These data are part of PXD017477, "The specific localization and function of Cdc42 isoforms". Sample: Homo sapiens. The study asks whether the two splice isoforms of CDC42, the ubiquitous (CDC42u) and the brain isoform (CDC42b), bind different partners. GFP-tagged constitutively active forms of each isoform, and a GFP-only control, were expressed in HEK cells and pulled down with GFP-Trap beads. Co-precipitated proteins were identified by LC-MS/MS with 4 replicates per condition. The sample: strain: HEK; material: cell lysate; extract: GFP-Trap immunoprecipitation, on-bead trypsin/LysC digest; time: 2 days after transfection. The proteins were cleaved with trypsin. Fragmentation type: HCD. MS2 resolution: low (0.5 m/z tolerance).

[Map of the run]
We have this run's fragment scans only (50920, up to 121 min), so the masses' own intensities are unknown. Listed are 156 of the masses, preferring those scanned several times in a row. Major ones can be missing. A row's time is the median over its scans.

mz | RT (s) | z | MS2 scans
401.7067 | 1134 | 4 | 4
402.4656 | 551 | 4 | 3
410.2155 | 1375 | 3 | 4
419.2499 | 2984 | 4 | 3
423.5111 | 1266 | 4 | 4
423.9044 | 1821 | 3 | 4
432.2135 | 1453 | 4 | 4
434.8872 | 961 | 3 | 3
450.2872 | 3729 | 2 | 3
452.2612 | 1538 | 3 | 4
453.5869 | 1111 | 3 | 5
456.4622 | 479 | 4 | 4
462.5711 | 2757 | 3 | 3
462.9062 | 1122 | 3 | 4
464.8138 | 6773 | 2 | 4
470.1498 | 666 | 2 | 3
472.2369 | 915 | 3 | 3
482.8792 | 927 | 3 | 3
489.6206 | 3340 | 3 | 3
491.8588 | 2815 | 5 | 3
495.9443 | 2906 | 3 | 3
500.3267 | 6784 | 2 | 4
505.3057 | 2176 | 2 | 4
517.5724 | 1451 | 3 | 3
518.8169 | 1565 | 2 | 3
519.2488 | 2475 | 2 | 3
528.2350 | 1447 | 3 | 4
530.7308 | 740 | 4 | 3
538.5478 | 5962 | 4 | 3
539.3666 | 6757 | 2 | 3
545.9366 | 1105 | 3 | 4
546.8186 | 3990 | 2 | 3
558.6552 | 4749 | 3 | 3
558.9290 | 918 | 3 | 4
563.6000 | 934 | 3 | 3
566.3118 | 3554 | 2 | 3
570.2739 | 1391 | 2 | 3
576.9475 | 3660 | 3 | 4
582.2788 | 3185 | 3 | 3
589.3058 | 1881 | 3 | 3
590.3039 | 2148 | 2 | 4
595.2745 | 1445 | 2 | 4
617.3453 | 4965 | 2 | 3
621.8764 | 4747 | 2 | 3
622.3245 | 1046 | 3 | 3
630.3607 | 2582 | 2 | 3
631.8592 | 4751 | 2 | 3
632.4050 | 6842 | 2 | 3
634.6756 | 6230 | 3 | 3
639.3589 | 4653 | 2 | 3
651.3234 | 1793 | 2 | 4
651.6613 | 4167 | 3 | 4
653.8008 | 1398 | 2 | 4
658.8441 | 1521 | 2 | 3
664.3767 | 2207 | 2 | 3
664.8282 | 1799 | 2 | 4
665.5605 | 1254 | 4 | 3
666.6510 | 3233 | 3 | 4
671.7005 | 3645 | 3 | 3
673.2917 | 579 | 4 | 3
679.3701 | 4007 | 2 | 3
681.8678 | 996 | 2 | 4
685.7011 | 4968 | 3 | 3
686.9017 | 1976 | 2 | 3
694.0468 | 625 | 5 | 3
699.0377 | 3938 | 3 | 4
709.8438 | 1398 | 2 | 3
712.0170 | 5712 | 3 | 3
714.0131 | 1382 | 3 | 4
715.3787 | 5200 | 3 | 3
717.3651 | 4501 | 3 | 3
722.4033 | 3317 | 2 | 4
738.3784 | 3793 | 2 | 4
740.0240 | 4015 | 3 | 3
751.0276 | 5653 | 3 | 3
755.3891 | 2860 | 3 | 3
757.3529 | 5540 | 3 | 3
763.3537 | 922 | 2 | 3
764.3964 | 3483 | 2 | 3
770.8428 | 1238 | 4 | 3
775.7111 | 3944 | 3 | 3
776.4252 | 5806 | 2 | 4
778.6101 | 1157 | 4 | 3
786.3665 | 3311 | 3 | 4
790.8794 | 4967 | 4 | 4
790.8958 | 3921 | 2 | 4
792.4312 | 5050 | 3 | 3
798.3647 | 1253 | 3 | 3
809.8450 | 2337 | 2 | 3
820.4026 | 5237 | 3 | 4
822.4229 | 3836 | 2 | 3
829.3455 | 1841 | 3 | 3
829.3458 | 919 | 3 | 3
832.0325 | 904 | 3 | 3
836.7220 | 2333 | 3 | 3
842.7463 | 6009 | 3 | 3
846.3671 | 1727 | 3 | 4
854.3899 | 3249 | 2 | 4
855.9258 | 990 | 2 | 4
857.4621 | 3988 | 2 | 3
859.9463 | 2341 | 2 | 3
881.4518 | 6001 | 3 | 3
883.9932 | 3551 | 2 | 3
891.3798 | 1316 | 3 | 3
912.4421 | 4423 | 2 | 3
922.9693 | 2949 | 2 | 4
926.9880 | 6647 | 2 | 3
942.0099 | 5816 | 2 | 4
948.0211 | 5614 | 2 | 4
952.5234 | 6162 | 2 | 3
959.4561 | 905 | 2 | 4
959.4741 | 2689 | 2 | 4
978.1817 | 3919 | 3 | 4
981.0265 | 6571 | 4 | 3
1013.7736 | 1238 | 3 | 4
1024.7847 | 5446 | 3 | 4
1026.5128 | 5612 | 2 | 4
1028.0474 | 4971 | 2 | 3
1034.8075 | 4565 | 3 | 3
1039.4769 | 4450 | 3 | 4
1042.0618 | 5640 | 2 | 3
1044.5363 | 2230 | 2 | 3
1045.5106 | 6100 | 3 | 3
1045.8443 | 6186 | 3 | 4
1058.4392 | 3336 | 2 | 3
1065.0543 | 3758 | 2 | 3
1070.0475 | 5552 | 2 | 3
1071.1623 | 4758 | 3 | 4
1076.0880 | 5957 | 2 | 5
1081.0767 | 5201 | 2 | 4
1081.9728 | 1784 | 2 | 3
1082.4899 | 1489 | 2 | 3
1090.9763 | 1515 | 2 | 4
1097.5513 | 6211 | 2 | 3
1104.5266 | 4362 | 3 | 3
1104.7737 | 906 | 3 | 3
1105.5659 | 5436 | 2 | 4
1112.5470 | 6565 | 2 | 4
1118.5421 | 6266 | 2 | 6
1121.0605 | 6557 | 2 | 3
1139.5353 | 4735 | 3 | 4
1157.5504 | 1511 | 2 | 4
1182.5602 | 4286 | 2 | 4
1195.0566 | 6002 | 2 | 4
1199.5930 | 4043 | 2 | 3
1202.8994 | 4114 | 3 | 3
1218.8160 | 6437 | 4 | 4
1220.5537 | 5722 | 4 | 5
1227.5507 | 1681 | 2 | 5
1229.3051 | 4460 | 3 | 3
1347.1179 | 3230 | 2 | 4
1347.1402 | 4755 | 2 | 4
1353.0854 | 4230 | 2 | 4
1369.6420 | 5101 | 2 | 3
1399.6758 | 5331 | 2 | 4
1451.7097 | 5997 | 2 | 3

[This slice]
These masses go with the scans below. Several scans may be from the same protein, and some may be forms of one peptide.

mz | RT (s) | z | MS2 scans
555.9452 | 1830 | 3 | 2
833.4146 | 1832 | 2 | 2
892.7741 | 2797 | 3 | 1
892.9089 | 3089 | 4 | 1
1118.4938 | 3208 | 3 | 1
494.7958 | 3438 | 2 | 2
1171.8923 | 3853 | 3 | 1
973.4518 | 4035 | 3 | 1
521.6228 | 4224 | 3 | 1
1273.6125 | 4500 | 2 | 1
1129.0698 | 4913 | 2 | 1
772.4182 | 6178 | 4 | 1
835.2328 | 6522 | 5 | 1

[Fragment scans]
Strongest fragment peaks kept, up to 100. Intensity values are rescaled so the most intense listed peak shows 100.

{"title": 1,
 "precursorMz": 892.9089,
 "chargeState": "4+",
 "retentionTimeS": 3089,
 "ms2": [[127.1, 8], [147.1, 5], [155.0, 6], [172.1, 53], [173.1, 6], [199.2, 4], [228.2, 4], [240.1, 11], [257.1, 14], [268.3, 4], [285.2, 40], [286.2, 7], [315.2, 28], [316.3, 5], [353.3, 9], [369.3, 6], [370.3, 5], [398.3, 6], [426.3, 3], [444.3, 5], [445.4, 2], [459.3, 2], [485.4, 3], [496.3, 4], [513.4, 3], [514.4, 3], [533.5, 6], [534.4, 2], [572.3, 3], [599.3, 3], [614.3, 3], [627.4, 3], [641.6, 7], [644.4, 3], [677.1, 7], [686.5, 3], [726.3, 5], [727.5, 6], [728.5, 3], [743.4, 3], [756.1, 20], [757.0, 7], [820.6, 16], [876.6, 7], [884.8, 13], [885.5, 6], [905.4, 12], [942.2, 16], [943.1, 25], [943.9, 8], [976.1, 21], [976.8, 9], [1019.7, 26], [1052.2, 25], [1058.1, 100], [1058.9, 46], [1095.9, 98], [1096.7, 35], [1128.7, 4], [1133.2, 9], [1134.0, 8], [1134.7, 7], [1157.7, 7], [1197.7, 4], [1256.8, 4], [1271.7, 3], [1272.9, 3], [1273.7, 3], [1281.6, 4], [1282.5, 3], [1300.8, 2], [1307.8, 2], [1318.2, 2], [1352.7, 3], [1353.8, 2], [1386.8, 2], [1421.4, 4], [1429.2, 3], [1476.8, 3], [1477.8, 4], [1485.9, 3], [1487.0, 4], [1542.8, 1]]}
Candidate peptides:
1. GNILDMVLREDGEDENEEGTASEHGGQNKEPAK | secure
Fragment matches: y1 147.1, b2-NH3 155.0, b2 172.1, a3 or b5 2+ 257.1, b3 285.2, y3 315.2, b4 398.3, y4 444.3, b5-NH3 496.3, b5 513.4, y5 572.3, b6 644.4, y6 686.5, b7-NH3 726.3, y14 2+ 727.5, b7 743.4, y15 2+ 756.1, y16 2+ 820.6, y17 2+ 884.8, y25 3+ 905.4, y18 2+ 942.2, y26 3+ 943.1, y27 3+ 976.1, y28 3+ 1019.7, y29-H2O 3+ or y29-NH3 3+ 1052.2, y29 3+ 1058.1, y30 3+ 1095.9, y21 2+ 1128.7, y31 3+ 1133.2, y12 1281.6, y12 13C 1282.5, y13 1352.7, y13 13C 1353.8

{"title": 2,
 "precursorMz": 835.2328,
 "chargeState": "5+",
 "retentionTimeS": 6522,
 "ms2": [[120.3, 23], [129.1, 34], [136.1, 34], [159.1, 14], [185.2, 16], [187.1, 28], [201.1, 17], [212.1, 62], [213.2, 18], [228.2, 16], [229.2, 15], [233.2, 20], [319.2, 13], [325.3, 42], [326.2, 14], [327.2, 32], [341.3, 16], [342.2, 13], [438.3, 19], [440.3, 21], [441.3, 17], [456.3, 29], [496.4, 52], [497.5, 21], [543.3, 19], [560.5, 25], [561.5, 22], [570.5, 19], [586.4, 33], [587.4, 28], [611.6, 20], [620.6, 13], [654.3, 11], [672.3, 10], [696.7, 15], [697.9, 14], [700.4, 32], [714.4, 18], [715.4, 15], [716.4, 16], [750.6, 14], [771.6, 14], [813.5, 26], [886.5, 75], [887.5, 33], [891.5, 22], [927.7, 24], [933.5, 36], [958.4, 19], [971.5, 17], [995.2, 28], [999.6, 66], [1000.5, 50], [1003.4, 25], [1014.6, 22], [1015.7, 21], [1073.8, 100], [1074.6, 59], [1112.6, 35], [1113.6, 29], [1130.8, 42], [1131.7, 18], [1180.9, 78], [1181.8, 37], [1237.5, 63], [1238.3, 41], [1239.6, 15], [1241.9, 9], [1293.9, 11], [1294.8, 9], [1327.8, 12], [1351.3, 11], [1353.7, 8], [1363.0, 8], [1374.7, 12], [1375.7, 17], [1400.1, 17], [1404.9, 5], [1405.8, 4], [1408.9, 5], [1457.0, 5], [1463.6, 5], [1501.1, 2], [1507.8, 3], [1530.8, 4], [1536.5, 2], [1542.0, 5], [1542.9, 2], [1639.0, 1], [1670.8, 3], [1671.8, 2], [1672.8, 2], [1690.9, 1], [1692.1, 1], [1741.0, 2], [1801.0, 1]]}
Candidate peptides:
1. KLGFNPNDIIFDPNILTIGTGMEEHN(deam)LYAINFIHATK | uncertain
2. KLGFNPNDIIFDPNILTIGTGMEEHNLYAIN(deam)FIHATK | outside chance
Positional isomers that this scan does not fully resolve.
Fragment matches (best match): F immonium 120.3, y1-H2O 129.1, Y immonium 136.1, y3 319.2, y4-H2O 438.3, y4 456.3, b5-NH3 543.3, b5 560.5, y6 716.4, b7 771.6, y7-NH3 813.5, b8 886.5, b8 13C 887.5, y25 3+ 933.5, a9 971.5, y17 2+ 995.2, b9 999.6, b9 13C 1000.5, y9 1014.6, y19 2+ 1073.8, b10 1112.6, b10 13C 1113.6, y20 2+ 1130.8, y21 2+ 1180.9, y22 2+ 1237.5, y24 2+ 1351.3, b12 1374.7, y25 2+ 1400.1, y27 2+ 1530.8, a15 1670.8, y15 1801.0

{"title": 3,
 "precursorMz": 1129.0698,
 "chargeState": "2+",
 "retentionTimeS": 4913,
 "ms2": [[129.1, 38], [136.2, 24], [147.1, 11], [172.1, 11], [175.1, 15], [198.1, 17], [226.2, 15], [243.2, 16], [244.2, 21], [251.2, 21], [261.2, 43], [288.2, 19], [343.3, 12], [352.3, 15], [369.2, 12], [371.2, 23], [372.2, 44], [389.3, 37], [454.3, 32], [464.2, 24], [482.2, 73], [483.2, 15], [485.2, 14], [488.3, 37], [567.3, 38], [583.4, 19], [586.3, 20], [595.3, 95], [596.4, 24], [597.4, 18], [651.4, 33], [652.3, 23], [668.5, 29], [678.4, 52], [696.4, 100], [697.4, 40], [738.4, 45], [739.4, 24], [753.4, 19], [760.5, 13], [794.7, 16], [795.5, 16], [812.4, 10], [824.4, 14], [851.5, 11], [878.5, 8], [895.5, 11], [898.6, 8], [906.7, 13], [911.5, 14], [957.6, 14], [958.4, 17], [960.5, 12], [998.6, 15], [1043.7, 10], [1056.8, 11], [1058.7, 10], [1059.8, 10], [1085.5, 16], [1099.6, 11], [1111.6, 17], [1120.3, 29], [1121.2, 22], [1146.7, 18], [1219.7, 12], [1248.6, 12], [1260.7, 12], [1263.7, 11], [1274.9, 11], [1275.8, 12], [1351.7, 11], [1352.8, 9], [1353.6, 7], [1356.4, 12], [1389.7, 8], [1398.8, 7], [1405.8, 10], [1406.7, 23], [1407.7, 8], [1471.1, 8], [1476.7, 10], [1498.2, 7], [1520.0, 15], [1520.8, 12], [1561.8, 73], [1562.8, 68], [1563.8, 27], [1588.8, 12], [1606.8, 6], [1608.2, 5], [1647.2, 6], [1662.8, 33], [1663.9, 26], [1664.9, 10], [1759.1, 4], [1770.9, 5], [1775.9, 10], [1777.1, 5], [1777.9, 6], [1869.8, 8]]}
Candidate peptides:
1. LSGSHLTPLCYSFISYVQNK | probable
Fragment matches: y1-H2O 129.1, Y immonium 136.2, y1 147.1, y2-H2O 243.2, y2-NH3 244.2, y2 261.2, y3-H2O 371.2, y3-NH3 372.2, y3 389.3, a5 454.3, b5-H2O 464.2, b5 482.2, b5 13C 483.2, y4 488.3, a6 567.3, b6 595.3, b6 13C 596.4, y5 651.4, a7 668.5, b7-H2O 678.4, b7 696.4, b7 13C 697.4, y6 738.4, y6 13C 739.4, b14 2+ 760.5, y7 851.5, a9 878.5, y8 998.6, y9 1085.5, parent-H2O 2+ 1120.3, y10 1248.6, y11 1351.7, y11 13C 1352.8, b13-NH3 1389.7, b13 1406.7, b13 13C 1407.7, y13 1561.8, y13 13C 1562.8, b15-H2O 1588.8, b15 1606.8, y14 1662.8, y14 13C 1663.9, y15-NH3 1759.1, y15 1775.9

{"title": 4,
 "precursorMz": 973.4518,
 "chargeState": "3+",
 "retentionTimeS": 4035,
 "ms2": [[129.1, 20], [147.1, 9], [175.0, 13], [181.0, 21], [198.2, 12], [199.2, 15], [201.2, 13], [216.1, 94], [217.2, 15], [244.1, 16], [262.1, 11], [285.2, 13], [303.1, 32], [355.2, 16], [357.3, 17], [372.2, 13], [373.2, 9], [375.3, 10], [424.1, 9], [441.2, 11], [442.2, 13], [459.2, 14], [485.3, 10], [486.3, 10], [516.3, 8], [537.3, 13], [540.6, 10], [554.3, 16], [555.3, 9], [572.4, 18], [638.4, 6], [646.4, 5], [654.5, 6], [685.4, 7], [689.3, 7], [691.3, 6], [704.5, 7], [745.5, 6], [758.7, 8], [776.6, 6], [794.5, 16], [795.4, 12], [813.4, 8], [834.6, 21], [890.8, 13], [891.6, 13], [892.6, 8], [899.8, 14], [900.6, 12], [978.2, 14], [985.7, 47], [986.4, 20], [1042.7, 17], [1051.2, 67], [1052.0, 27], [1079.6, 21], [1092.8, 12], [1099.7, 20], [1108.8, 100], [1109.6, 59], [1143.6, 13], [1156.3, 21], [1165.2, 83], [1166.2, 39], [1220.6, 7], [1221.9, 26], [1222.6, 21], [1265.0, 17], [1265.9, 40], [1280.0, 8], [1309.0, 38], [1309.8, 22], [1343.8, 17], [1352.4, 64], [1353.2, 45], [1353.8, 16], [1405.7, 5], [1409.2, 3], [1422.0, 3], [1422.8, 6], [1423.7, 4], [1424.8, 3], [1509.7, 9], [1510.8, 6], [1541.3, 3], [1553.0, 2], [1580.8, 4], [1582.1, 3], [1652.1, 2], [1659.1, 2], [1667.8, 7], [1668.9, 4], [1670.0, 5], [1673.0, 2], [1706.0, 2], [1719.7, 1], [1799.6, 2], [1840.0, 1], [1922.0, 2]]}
Candidate peptides:
1. SQSSSLLDMGNMSASDLDVADRTKFDK | secure
Fragment matches: y1-H2O 129.1, y1 147.1, b2-H2O 198.2, b2-NH3 199.2, b2 216.1, y2-H2O 244.1, y2 262.1, b3-H2O 285.2, b3 303.1, b4-H2O 372.2, b5-H2O 459.2, y4 537.3, y9 2+ 540.6, b6-H2O 572.4, y5 638.4, y11 2+ 654.5, b7-H2O 685.4, y6-H2O 776.6, y6 794.5, y15 2+ 834.6, y16 2+ 899.8, y18 2+ 985.7, y19 2+ 1051.2, y9 1079.6, y20-H2O 2+ 1099.7, y20 2+ 1108.8, y21 2+ 1165.2, y22 2+ 1221.9, y23 2+ 1265.0, y24 2+ 1309.0, y25 2+ 1352.4, y12-NH3 1405.7, y12 1422.8, y12 13C 1423.7, y13 1509.7, y13 13C 1510.8, y14 1580.8, y15 1667.8, y15 13C 1668.9

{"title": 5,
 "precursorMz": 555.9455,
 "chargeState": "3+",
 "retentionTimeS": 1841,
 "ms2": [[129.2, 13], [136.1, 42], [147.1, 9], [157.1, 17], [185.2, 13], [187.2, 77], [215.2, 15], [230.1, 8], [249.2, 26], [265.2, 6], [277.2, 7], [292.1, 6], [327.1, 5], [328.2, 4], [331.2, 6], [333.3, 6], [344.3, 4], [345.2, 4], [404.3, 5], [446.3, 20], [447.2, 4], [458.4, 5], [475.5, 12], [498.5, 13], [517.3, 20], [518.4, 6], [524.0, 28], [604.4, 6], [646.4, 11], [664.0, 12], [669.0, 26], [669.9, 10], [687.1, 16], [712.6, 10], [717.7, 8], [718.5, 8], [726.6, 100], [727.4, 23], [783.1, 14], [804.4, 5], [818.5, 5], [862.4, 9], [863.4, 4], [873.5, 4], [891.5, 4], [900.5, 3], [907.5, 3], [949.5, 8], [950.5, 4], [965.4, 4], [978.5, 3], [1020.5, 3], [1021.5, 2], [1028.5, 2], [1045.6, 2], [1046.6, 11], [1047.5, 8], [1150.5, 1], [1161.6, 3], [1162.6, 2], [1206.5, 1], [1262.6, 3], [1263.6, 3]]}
Candidate peptides:
1. AIFKGSPCSEEAGTLR | probable
Fragment matches: a2 or y1-H2O 157.1, b2 185.2, y4 446.3, y4 13C 447.2, y5 or b5 517.3, b6 604.4, y6 646.4, b8 804.4, y8 862.4, y8 13C 863.4, b9-H2O 873.5, b9 891.5, y9 965.4, b10 1020.5, b10 13C 1021.5, y12 1206.5

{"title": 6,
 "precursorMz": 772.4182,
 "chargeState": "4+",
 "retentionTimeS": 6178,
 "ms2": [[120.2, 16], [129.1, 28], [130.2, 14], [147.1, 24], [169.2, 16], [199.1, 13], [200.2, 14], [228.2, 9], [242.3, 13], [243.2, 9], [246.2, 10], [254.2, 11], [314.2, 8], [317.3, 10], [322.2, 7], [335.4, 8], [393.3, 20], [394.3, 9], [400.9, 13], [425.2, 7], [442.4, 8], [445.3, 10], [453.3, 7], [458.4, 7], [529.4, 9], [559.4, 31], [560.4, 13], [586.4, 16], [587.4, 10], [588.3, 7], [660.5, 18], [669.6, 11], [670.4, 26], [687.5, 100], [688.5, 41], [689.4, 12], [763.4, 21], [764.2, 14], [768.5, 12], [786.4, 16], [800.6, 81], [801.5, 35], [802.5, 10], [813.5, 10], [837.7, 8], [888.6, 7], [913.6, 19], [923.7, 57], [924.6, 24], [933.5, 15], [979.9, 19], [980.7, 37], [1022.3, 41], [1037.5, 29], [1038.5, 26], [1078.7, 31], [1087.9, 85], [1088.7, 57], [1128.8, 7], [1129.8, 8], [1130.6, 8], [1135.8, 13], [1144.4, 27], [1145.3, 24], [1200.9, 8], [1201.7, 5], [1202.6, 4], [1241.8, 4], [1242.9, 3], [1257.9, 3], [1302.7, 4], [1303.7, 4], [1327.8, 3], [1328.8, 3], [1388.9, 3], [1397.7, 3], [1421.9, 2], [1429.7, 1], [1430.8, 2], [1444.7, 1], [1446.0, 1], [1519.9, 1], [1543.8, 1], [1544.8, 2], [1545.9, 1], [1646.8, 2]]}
Candidate peptides:
1. TADKLQEFLQTLREGDLTNLLQNQAVK | secure
Fragment matches: F immonium 120.2, y1-H2O 129.1, y1 147.1, y2-H2O 228.2, y2 246.2, y3 317.3, y7 2+ 400.9, y4 445.3, b5 529.4, y5 559.4, y5 13C 560.4, y6-NH3 670.4, y6 687.5, y6 13C 688.5, b7 786.4, y7 800.6, y7 13C 801.5, b14 2+ 837.7, y8 913.6, b16 2+ 923.7, b8 933.5, b17 2+ 979.9, b19-H2O 2+ 1078.7, b19 2+ 1087.9, y10 1128.8, b20 2+ 1144.4, b21 2+ 1200.9, y11 1241.8, y11 13C 1242.9, b12 1388.9

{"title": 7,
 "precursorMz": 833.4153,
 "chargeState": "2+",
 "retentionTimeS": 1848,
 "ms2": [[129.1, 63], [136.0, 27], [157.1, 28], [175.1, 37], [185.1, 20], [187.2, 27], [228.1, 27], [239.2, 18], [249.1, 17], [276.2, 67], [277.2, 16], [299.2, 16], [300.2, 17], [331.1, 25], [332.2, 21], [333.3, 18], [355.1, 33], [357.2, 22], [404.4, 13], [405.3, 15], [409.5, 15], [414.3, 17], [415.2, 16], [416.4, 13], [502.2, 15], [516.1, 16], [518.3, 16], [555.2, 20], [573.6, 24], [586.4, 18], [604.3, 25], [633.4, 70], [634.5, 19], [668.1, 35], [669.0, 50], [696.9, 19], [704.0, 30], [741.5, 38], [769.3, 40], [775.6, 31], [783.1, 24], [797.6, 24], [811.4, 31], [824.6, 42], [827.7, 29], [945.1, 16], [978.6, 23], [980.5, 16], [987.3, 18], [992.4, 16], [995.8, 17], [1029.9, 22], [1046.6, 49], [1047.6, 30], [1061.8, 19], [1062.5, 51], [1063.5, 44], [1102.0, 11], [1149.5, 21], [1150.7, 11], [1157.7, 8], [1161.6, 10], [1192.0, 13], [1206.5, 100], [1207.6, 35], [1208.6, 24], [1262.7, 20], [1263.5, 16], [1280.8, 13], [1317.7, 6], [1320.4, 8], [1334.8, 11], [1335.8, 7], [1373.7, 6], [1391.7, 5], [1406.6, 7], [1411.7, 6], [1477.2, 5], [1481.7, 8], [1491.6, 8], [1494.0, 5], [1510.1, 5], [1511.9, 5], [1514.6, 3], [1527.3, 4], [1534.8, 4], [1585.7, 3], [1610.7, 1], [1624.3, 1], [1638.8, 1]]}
The same neutral mass as scan 5, at another charge and at about the same time. Shared peaks include scan 5's b2, b6 and y12.
Candidate peptides:
1. AIFKGSPCSEEAGTLR | probable
Fragment matches: y1-H2O or a2 157.1, y1 175.1, b2 185.1, b3 332.2, b6-H2O 586.4, b6 604.3, y13 2+ 668.1, y14 2+ 741.5, parent-H2O 2+ 824.6, y10 1062.5, y11 or b11 1149.5, y12 1206.5, y12 13C 1207.6, y13-NH3 1317.7, y13 1334.8, y13 13C 1335.8, y14 1481.7, b15 1491.6

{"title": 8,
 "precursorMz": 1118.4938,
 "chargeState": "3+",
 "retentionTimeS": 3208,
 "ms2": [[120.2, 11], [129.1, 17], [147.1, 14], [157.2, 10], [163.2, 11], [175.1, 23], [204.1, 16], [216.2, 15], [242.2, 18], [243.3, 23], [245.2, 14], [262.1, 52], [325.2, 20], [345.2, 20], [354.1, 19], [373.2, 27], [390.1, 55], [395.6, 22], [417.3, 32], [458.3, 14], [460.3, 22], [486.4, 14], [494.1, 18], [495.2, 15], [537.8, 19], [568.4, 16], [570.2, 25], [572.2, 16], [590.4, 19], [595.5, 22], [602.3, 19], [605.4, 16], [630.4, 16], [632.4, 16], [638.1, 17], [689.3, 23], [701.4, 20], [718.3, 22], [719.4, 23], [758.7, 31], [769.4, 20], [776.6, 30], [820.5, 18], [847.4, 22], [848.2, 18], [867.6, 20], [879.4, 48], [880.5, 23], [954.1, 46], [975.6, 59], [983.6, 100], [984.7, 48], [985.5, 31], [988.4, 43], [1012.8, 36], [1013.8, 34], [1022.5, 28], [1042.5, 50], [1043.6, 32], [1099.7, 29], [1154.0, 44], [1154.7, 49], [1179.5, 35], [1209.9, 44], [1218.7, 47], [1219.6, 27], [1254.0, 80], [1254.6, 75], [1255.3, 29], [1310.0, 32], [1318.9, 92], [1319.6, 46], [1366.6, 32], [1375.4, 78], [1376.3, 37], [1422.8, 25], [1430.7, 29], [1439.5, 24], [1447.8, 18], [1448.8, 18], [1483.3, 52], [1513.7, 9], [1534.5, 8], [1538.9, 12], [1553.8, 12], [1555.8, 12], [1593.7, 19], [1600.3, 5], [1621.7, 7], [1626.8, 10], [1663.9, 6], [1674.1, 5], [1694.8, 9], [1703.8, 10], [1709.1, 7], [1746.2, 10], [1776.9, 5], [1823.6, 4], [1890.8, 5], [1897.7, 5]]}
Candidate peptides:
1. FNQSQLEAEENEQITIADNHYCSSGQGQGR | probable
Fragment matches: F immonium 120.2, y1-H2O 157.2, y1 175.1, b2 262.1, y7 2+ 345.2, b3-NH3 373.2, b3 390.1, y4 417.3, y11 2+ 590.4, y6 602.3, y7 689.3, b6-NH3 701.4, b6 718.3, b7 or y16 2+ 847.4, y9 879.4, y9 13C 880.5, y10 1042.5, y10 13C 1043.6, y21 2+ 1154.0, y11 1179.5, y22 2+ 1218.7, y23 2+ 1254.0, y24 2+ 1318.9, y25 2+ 1375.4, y26 2+ 1439.5

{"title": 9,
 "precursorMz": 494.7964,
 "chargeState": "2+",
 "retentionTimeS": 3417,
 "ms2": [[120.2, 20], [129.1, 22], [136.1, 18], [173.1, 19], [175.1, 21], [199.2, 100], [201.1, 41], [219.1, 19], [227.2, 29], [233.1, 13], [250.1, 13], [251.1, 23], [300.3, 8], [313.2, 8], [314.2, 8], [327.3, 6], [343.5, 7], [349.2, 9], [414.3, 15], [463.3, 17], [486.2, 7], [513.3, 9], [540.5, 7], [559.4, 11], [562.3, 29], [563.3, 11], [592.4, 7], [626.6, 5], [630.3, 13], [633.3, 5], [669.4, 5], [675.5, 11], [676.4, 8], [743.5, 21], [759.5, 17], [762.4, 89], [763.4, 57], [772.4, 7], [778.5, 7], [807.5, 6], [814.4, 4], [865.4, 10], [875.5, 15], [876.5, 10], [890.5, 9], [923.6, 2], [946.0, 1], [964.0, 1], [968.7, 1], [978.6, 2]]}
Candidate peptides:
1. LLSIVNVCK | probable
Fragment matches: y1-H2O 129.1, a2 199.2, b2 227.2, y2-NH3 233.1, y2 250.1, b3 314.2, y3 349.2, y4 463.3, y5 562.3, y5 13C 563.3, y6 675.5, y7 762.4, y7 13C 763.4, a8 814.4, y8 875.5, y8 13C 876.5

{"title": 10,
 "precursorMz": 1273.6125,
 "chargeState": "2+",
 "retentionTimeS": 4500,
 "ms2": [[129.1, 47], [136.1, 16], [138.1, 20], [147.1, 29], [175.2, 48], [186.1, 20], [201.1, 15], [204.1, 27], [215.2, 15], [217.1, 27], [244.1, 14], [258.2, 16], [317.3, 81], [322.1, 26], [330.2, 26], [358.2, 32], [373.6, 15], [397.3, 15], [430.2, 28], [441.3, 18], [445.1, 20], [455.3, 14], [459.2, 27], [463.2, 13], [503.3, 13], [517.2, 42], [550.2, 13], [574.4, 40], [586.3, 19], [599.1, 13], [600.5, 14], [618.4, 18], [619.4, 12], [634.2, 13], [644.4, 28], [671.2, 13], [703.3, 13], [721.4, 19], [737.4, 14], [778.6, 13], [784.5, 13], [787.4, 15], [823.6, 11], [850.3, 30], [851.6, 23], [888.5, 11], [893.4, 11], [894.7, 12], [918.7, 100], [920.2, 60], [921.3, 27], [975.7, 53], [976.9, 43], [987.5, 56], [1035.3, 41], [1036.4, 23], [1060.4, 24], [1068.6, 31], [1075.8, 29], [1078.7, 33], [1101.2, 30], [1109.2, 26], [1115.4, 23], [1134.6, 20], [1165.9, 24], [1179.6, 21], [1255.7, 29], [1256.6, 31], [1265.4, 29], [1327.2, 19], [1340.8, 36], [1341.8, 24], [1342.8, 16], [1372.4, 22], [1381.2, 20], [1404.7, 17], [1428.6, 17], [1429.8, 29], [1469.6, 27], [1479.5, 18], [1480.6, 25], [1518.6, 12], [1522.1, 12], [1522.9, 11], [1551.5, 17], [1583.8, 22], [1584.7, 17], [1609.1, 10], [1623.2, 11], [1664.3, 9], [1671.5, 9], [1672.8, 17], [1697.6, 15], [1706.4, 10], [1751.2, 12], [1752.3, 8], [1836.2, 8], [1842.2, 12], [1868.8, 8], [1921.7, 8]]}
Candidate peptides:
1. SELEDFELDKSADFSQSTSIGIK | secure
Fragment matches: y1-H2O 129.1, y1 147.1, b2 217.1, y3 317.3, b3 330.2, y4 430.2, b4-H2O 441.3, b4 459.2, y5 517.2, b5 574.4, y6 618.4, b6-H2O 703.3, b6 721.4, b7 850.3, y9 920.2, y9 13C 921.3, y18 2+ 987.5, b9-H2O 1060.4, b9 1078.7, y20 2+ 1109.2, y13 1340.8, y13 13C 1341.8, b13 1479.5, y15 1583.8, y15 13C 1584.7

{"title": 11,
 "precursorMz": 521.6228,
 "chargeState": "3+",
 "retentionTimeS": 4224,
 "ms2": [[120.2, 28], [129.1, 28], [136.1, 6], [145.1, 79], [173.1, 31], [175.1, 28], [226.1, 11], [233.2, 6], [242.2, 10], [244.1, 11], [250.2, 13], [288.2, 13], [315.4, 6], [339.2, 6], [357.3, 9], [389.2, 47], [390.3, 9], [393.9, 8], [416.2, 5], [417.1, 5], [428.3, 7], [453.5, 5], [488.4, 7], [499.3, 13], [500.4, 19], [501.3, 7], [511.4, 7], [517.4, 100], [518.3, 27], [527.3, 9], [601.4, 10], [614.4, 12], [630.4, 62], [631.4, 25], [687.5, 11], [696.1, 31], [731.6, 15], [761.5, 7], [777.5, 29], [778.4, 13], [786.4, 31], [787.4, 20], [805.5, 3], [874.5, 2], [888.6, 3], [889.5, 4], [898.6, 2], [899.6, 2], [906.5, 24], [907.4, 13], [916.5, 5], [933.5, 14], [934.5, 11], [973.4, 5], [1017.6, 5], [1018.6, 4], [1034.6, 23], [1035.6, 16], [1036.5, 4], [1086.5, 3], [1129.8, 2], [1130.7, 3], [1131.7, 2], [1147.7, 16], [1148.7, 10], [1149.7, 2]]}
Candidate peptides:
1. TADKLQEFLQTLR | secure
Fragment matches: F immonium 120.2, a2 145.1, b2 173.1, y1 175.1, y2 288.2, y3 389.2, y3 13C 390.3, b7 2+ 393.9, b4 416.2, y4-H2O 499.3, y4-NH3 500.4, b5-H2O 511.4, y4 517.4, y4 13C 518.3, y5 630.4, y5 13C 631.4, y11 2+ 696.1, y12 2+ 731.6, y6 777.5, y6 13C 778.4, b7 786.4, b7 13C 787.4, y7-H2O 888.6, y7-NH3 889.5, y7 906.5, y7 13C 907.4, b8-NH3 916.5, b8 933.5, b8 13C 934.5, y8-NH3 1017.6, y8-NH3 13C 1018.6, y8 1034.6, y8 13C 1035.6, y9-NH3 1130.7, y9-NH3 13C 1131.7, y9 1147.7, y9 13C 1148.7

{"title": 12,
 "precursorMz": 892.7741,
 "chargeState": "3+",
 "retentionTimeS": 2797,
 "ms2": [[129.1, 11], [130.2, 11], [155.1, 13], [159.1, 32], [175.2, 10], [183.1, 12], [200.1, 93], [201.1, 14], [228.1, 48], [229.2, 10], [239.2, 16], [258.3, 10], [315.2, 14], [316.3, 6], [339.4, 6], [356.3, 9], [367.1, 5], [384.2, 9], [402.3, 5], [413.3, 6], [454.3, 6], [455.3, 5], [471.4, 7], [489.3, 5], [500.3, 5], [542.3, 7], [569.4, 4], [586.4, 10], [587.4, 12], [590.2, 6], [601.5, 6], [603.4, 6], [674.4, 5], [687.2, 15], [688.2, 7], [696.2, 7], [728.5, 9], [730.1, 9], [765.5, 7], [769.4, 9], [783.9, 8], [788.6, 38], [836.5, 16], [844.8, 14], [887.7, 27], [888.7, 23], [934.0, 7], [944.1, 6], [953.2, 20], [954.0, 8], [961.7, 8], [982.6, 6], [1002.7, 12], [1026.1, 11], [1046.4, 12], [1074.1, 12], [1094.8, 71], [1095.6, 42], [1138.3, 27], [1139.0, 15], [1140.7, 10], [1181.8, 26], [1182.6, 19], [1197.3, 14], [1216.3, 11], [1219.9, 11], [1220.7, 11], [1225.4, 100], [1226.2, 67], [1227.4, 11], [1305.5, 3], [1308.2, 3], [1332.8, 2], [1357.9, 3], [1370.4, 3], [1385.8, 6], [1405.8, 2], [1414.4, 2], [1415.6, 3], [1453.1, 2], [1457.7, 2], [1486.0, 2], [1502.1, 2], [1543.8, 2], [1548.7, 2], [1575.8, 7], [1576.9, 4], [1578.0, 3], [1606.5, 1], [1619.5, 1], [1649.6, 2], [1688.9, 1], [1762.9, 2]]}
Candidate peptides:
1. NISSSPSVESLPGGREFTGSPPSSATK | probable
Fragment matches: y1-H2O 129.1, a2 200.1, b2 228.1, b3 315.2, b4-H2O 384.2, b4 402.3, b5-H2O 471.4, b5 489.3, b6 586.4, y6 590.2, y7 687.2, y7 13C 688.2, y22 3+ 730.1, y16 2+ 788.6, y17 2+ 844.8, y19 2+ 953.2, y20 2+ 1002.7, y21 2+ 1046.4, y22 2+ 1094.8, y23 2+ 1138.3, y24 2+ 1181.8, y25-H2O 2+ 1216.3, y25 2+ 1225.4, y16 1575.8, y16 13C 1576.9, y17 1688.9

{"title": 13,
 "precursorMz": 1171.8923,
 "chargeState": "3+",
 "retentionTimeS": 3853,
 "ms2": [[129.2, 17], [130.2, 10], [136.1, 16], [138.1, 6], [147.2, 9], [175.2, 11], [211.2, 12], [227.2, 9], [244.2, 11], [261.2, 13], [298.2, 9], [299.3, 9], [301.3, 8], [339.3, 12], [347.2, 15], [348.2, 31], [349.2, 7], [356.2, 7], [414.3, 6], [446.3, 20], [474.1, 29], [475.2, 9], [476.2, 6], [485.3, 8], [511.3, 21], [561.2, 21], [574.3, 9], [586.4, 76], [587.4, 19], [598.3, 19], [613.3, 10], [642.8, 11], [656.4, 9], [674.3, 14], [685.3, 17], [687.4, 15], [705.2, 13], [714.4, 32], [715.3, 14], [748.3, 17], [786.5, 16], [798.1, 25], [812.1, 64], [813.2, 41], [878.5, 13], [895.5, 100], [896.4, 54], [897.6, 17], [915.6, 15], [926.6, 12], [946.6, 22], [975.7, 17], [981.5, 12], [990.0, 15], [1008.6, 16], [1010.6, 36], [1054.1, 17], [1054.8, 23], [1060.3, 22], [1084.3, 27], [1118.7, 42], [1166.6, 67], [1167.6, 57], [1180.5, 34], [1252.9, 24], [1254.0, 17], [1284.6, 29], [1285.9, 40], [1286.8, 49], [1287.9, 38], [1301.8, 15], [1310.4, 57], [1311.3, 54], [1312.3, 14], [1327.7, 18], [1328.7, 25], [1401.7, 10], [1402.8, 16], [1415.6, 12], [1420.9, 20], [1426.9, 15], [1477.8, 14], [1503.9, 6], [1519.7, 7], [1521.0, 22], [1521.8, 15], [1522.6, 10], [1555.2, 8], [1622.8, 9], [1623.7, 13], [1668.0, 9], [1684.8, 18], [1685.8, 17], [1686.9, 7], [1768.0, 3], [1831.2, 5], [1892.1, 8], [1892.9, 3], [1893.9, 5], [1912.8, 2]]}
Candidate peptides:
1. (ac)-MYHSLSETRHPLQPEEQEVGIDPLSSYSNK | secure
Fragment matches: y1-H2O 129.2, Y immonium 136.1, y1 147.2, y2-NH3 244.2, y2 261.2, y3 348.2, b3 474.1, b3 13C 475.2, y4 511.3, b4 561.2, b9 2+ 574.3, y5 598.3, b10 2+ 642.8, b5-H2O 656.4, b5 674.3, y6 685.3, y13 2+ 705.2, b13 2+ 812.1, y8-NH3 878.5, y8 895.5, y8 13C 896.4, y17 2+ 946.6, y9 or y18 2+ 1010.6, y11 1180.5, b21 2+ 1252.9, b10 1284.6, b22 2+ 1310.4, b24 2+ 1415.6, y25 2+ 1420.9, y14-NH3 1519.7, y27 2+ 1521.0, b13 1622.8, y17 1892.1

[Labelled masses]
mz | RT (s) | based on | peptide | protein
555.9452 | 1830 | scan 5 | AIFKGSPCSEEAGTLR | FANCI
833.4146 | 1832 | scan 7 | AIFKGSPCSEEAGTLR | FANCI
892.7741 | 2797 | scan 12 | NISSSPSVESLPGGREFTGSPPSSATK | TBC1D5
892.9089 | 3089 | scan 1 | GNILDMVLREDGEDENEEGTASEHGGQNKEPAK | FANCI
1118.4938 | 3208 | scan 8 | FNQSQLEAEENEQITIADNHYCSSGQGQGR | TBC1D5
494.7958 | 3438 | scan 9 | LLSIVNVCK | EXOC1
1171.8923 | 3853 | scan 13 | (ac)-MYHSLSETRHPLQPEEQEVGIDPLSSYSNK | TBC1D5
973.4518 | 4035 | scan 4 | SQSSSLLDMGNMSASDLDVADRTKFDK | EXOC1
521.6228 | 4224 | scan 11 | TADKLQEFLQTLR | FANCI
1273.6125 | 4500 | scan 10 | SELEDFELDKSADFSQSTSIGIK | FANCI
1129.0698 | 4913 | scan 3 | LSGSHLTPLCYSFISYVQNK | FANCI
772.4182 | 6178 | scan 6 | TADKLQEFLQTLREGDLTNLLQNQAVK | FANCI
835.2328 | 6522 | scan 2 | KLGFNPNDIIFDPNILTIGTGMEEHN(deam)LYAINFIHATK (uncertain) | MTR, if the peptide is right

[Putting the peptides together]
- Scans 1, 3, 5, 6, 7, 10 and 11: 6 peptides of Fanconi anemia group I protein (FANCI, Q9NVI1). These scans cover residues 13-39, 49-64, 716-738, 1200-1219 and 1291-1323 of its 1328 residues.
- Scans 4 and 9: 2 peptides of Exocyst complex component 1 (EXOC1, Q9NV70). These scans cover residues 20-28 and 487-513 of its 894 residues.
- Scans 8, 12 and 13: 3 peptides of TBC1 domain family member 5 (TBC1D5, Q92609). These scans cover residues 1-30, 535-561 and 655-684 of its 795 residues.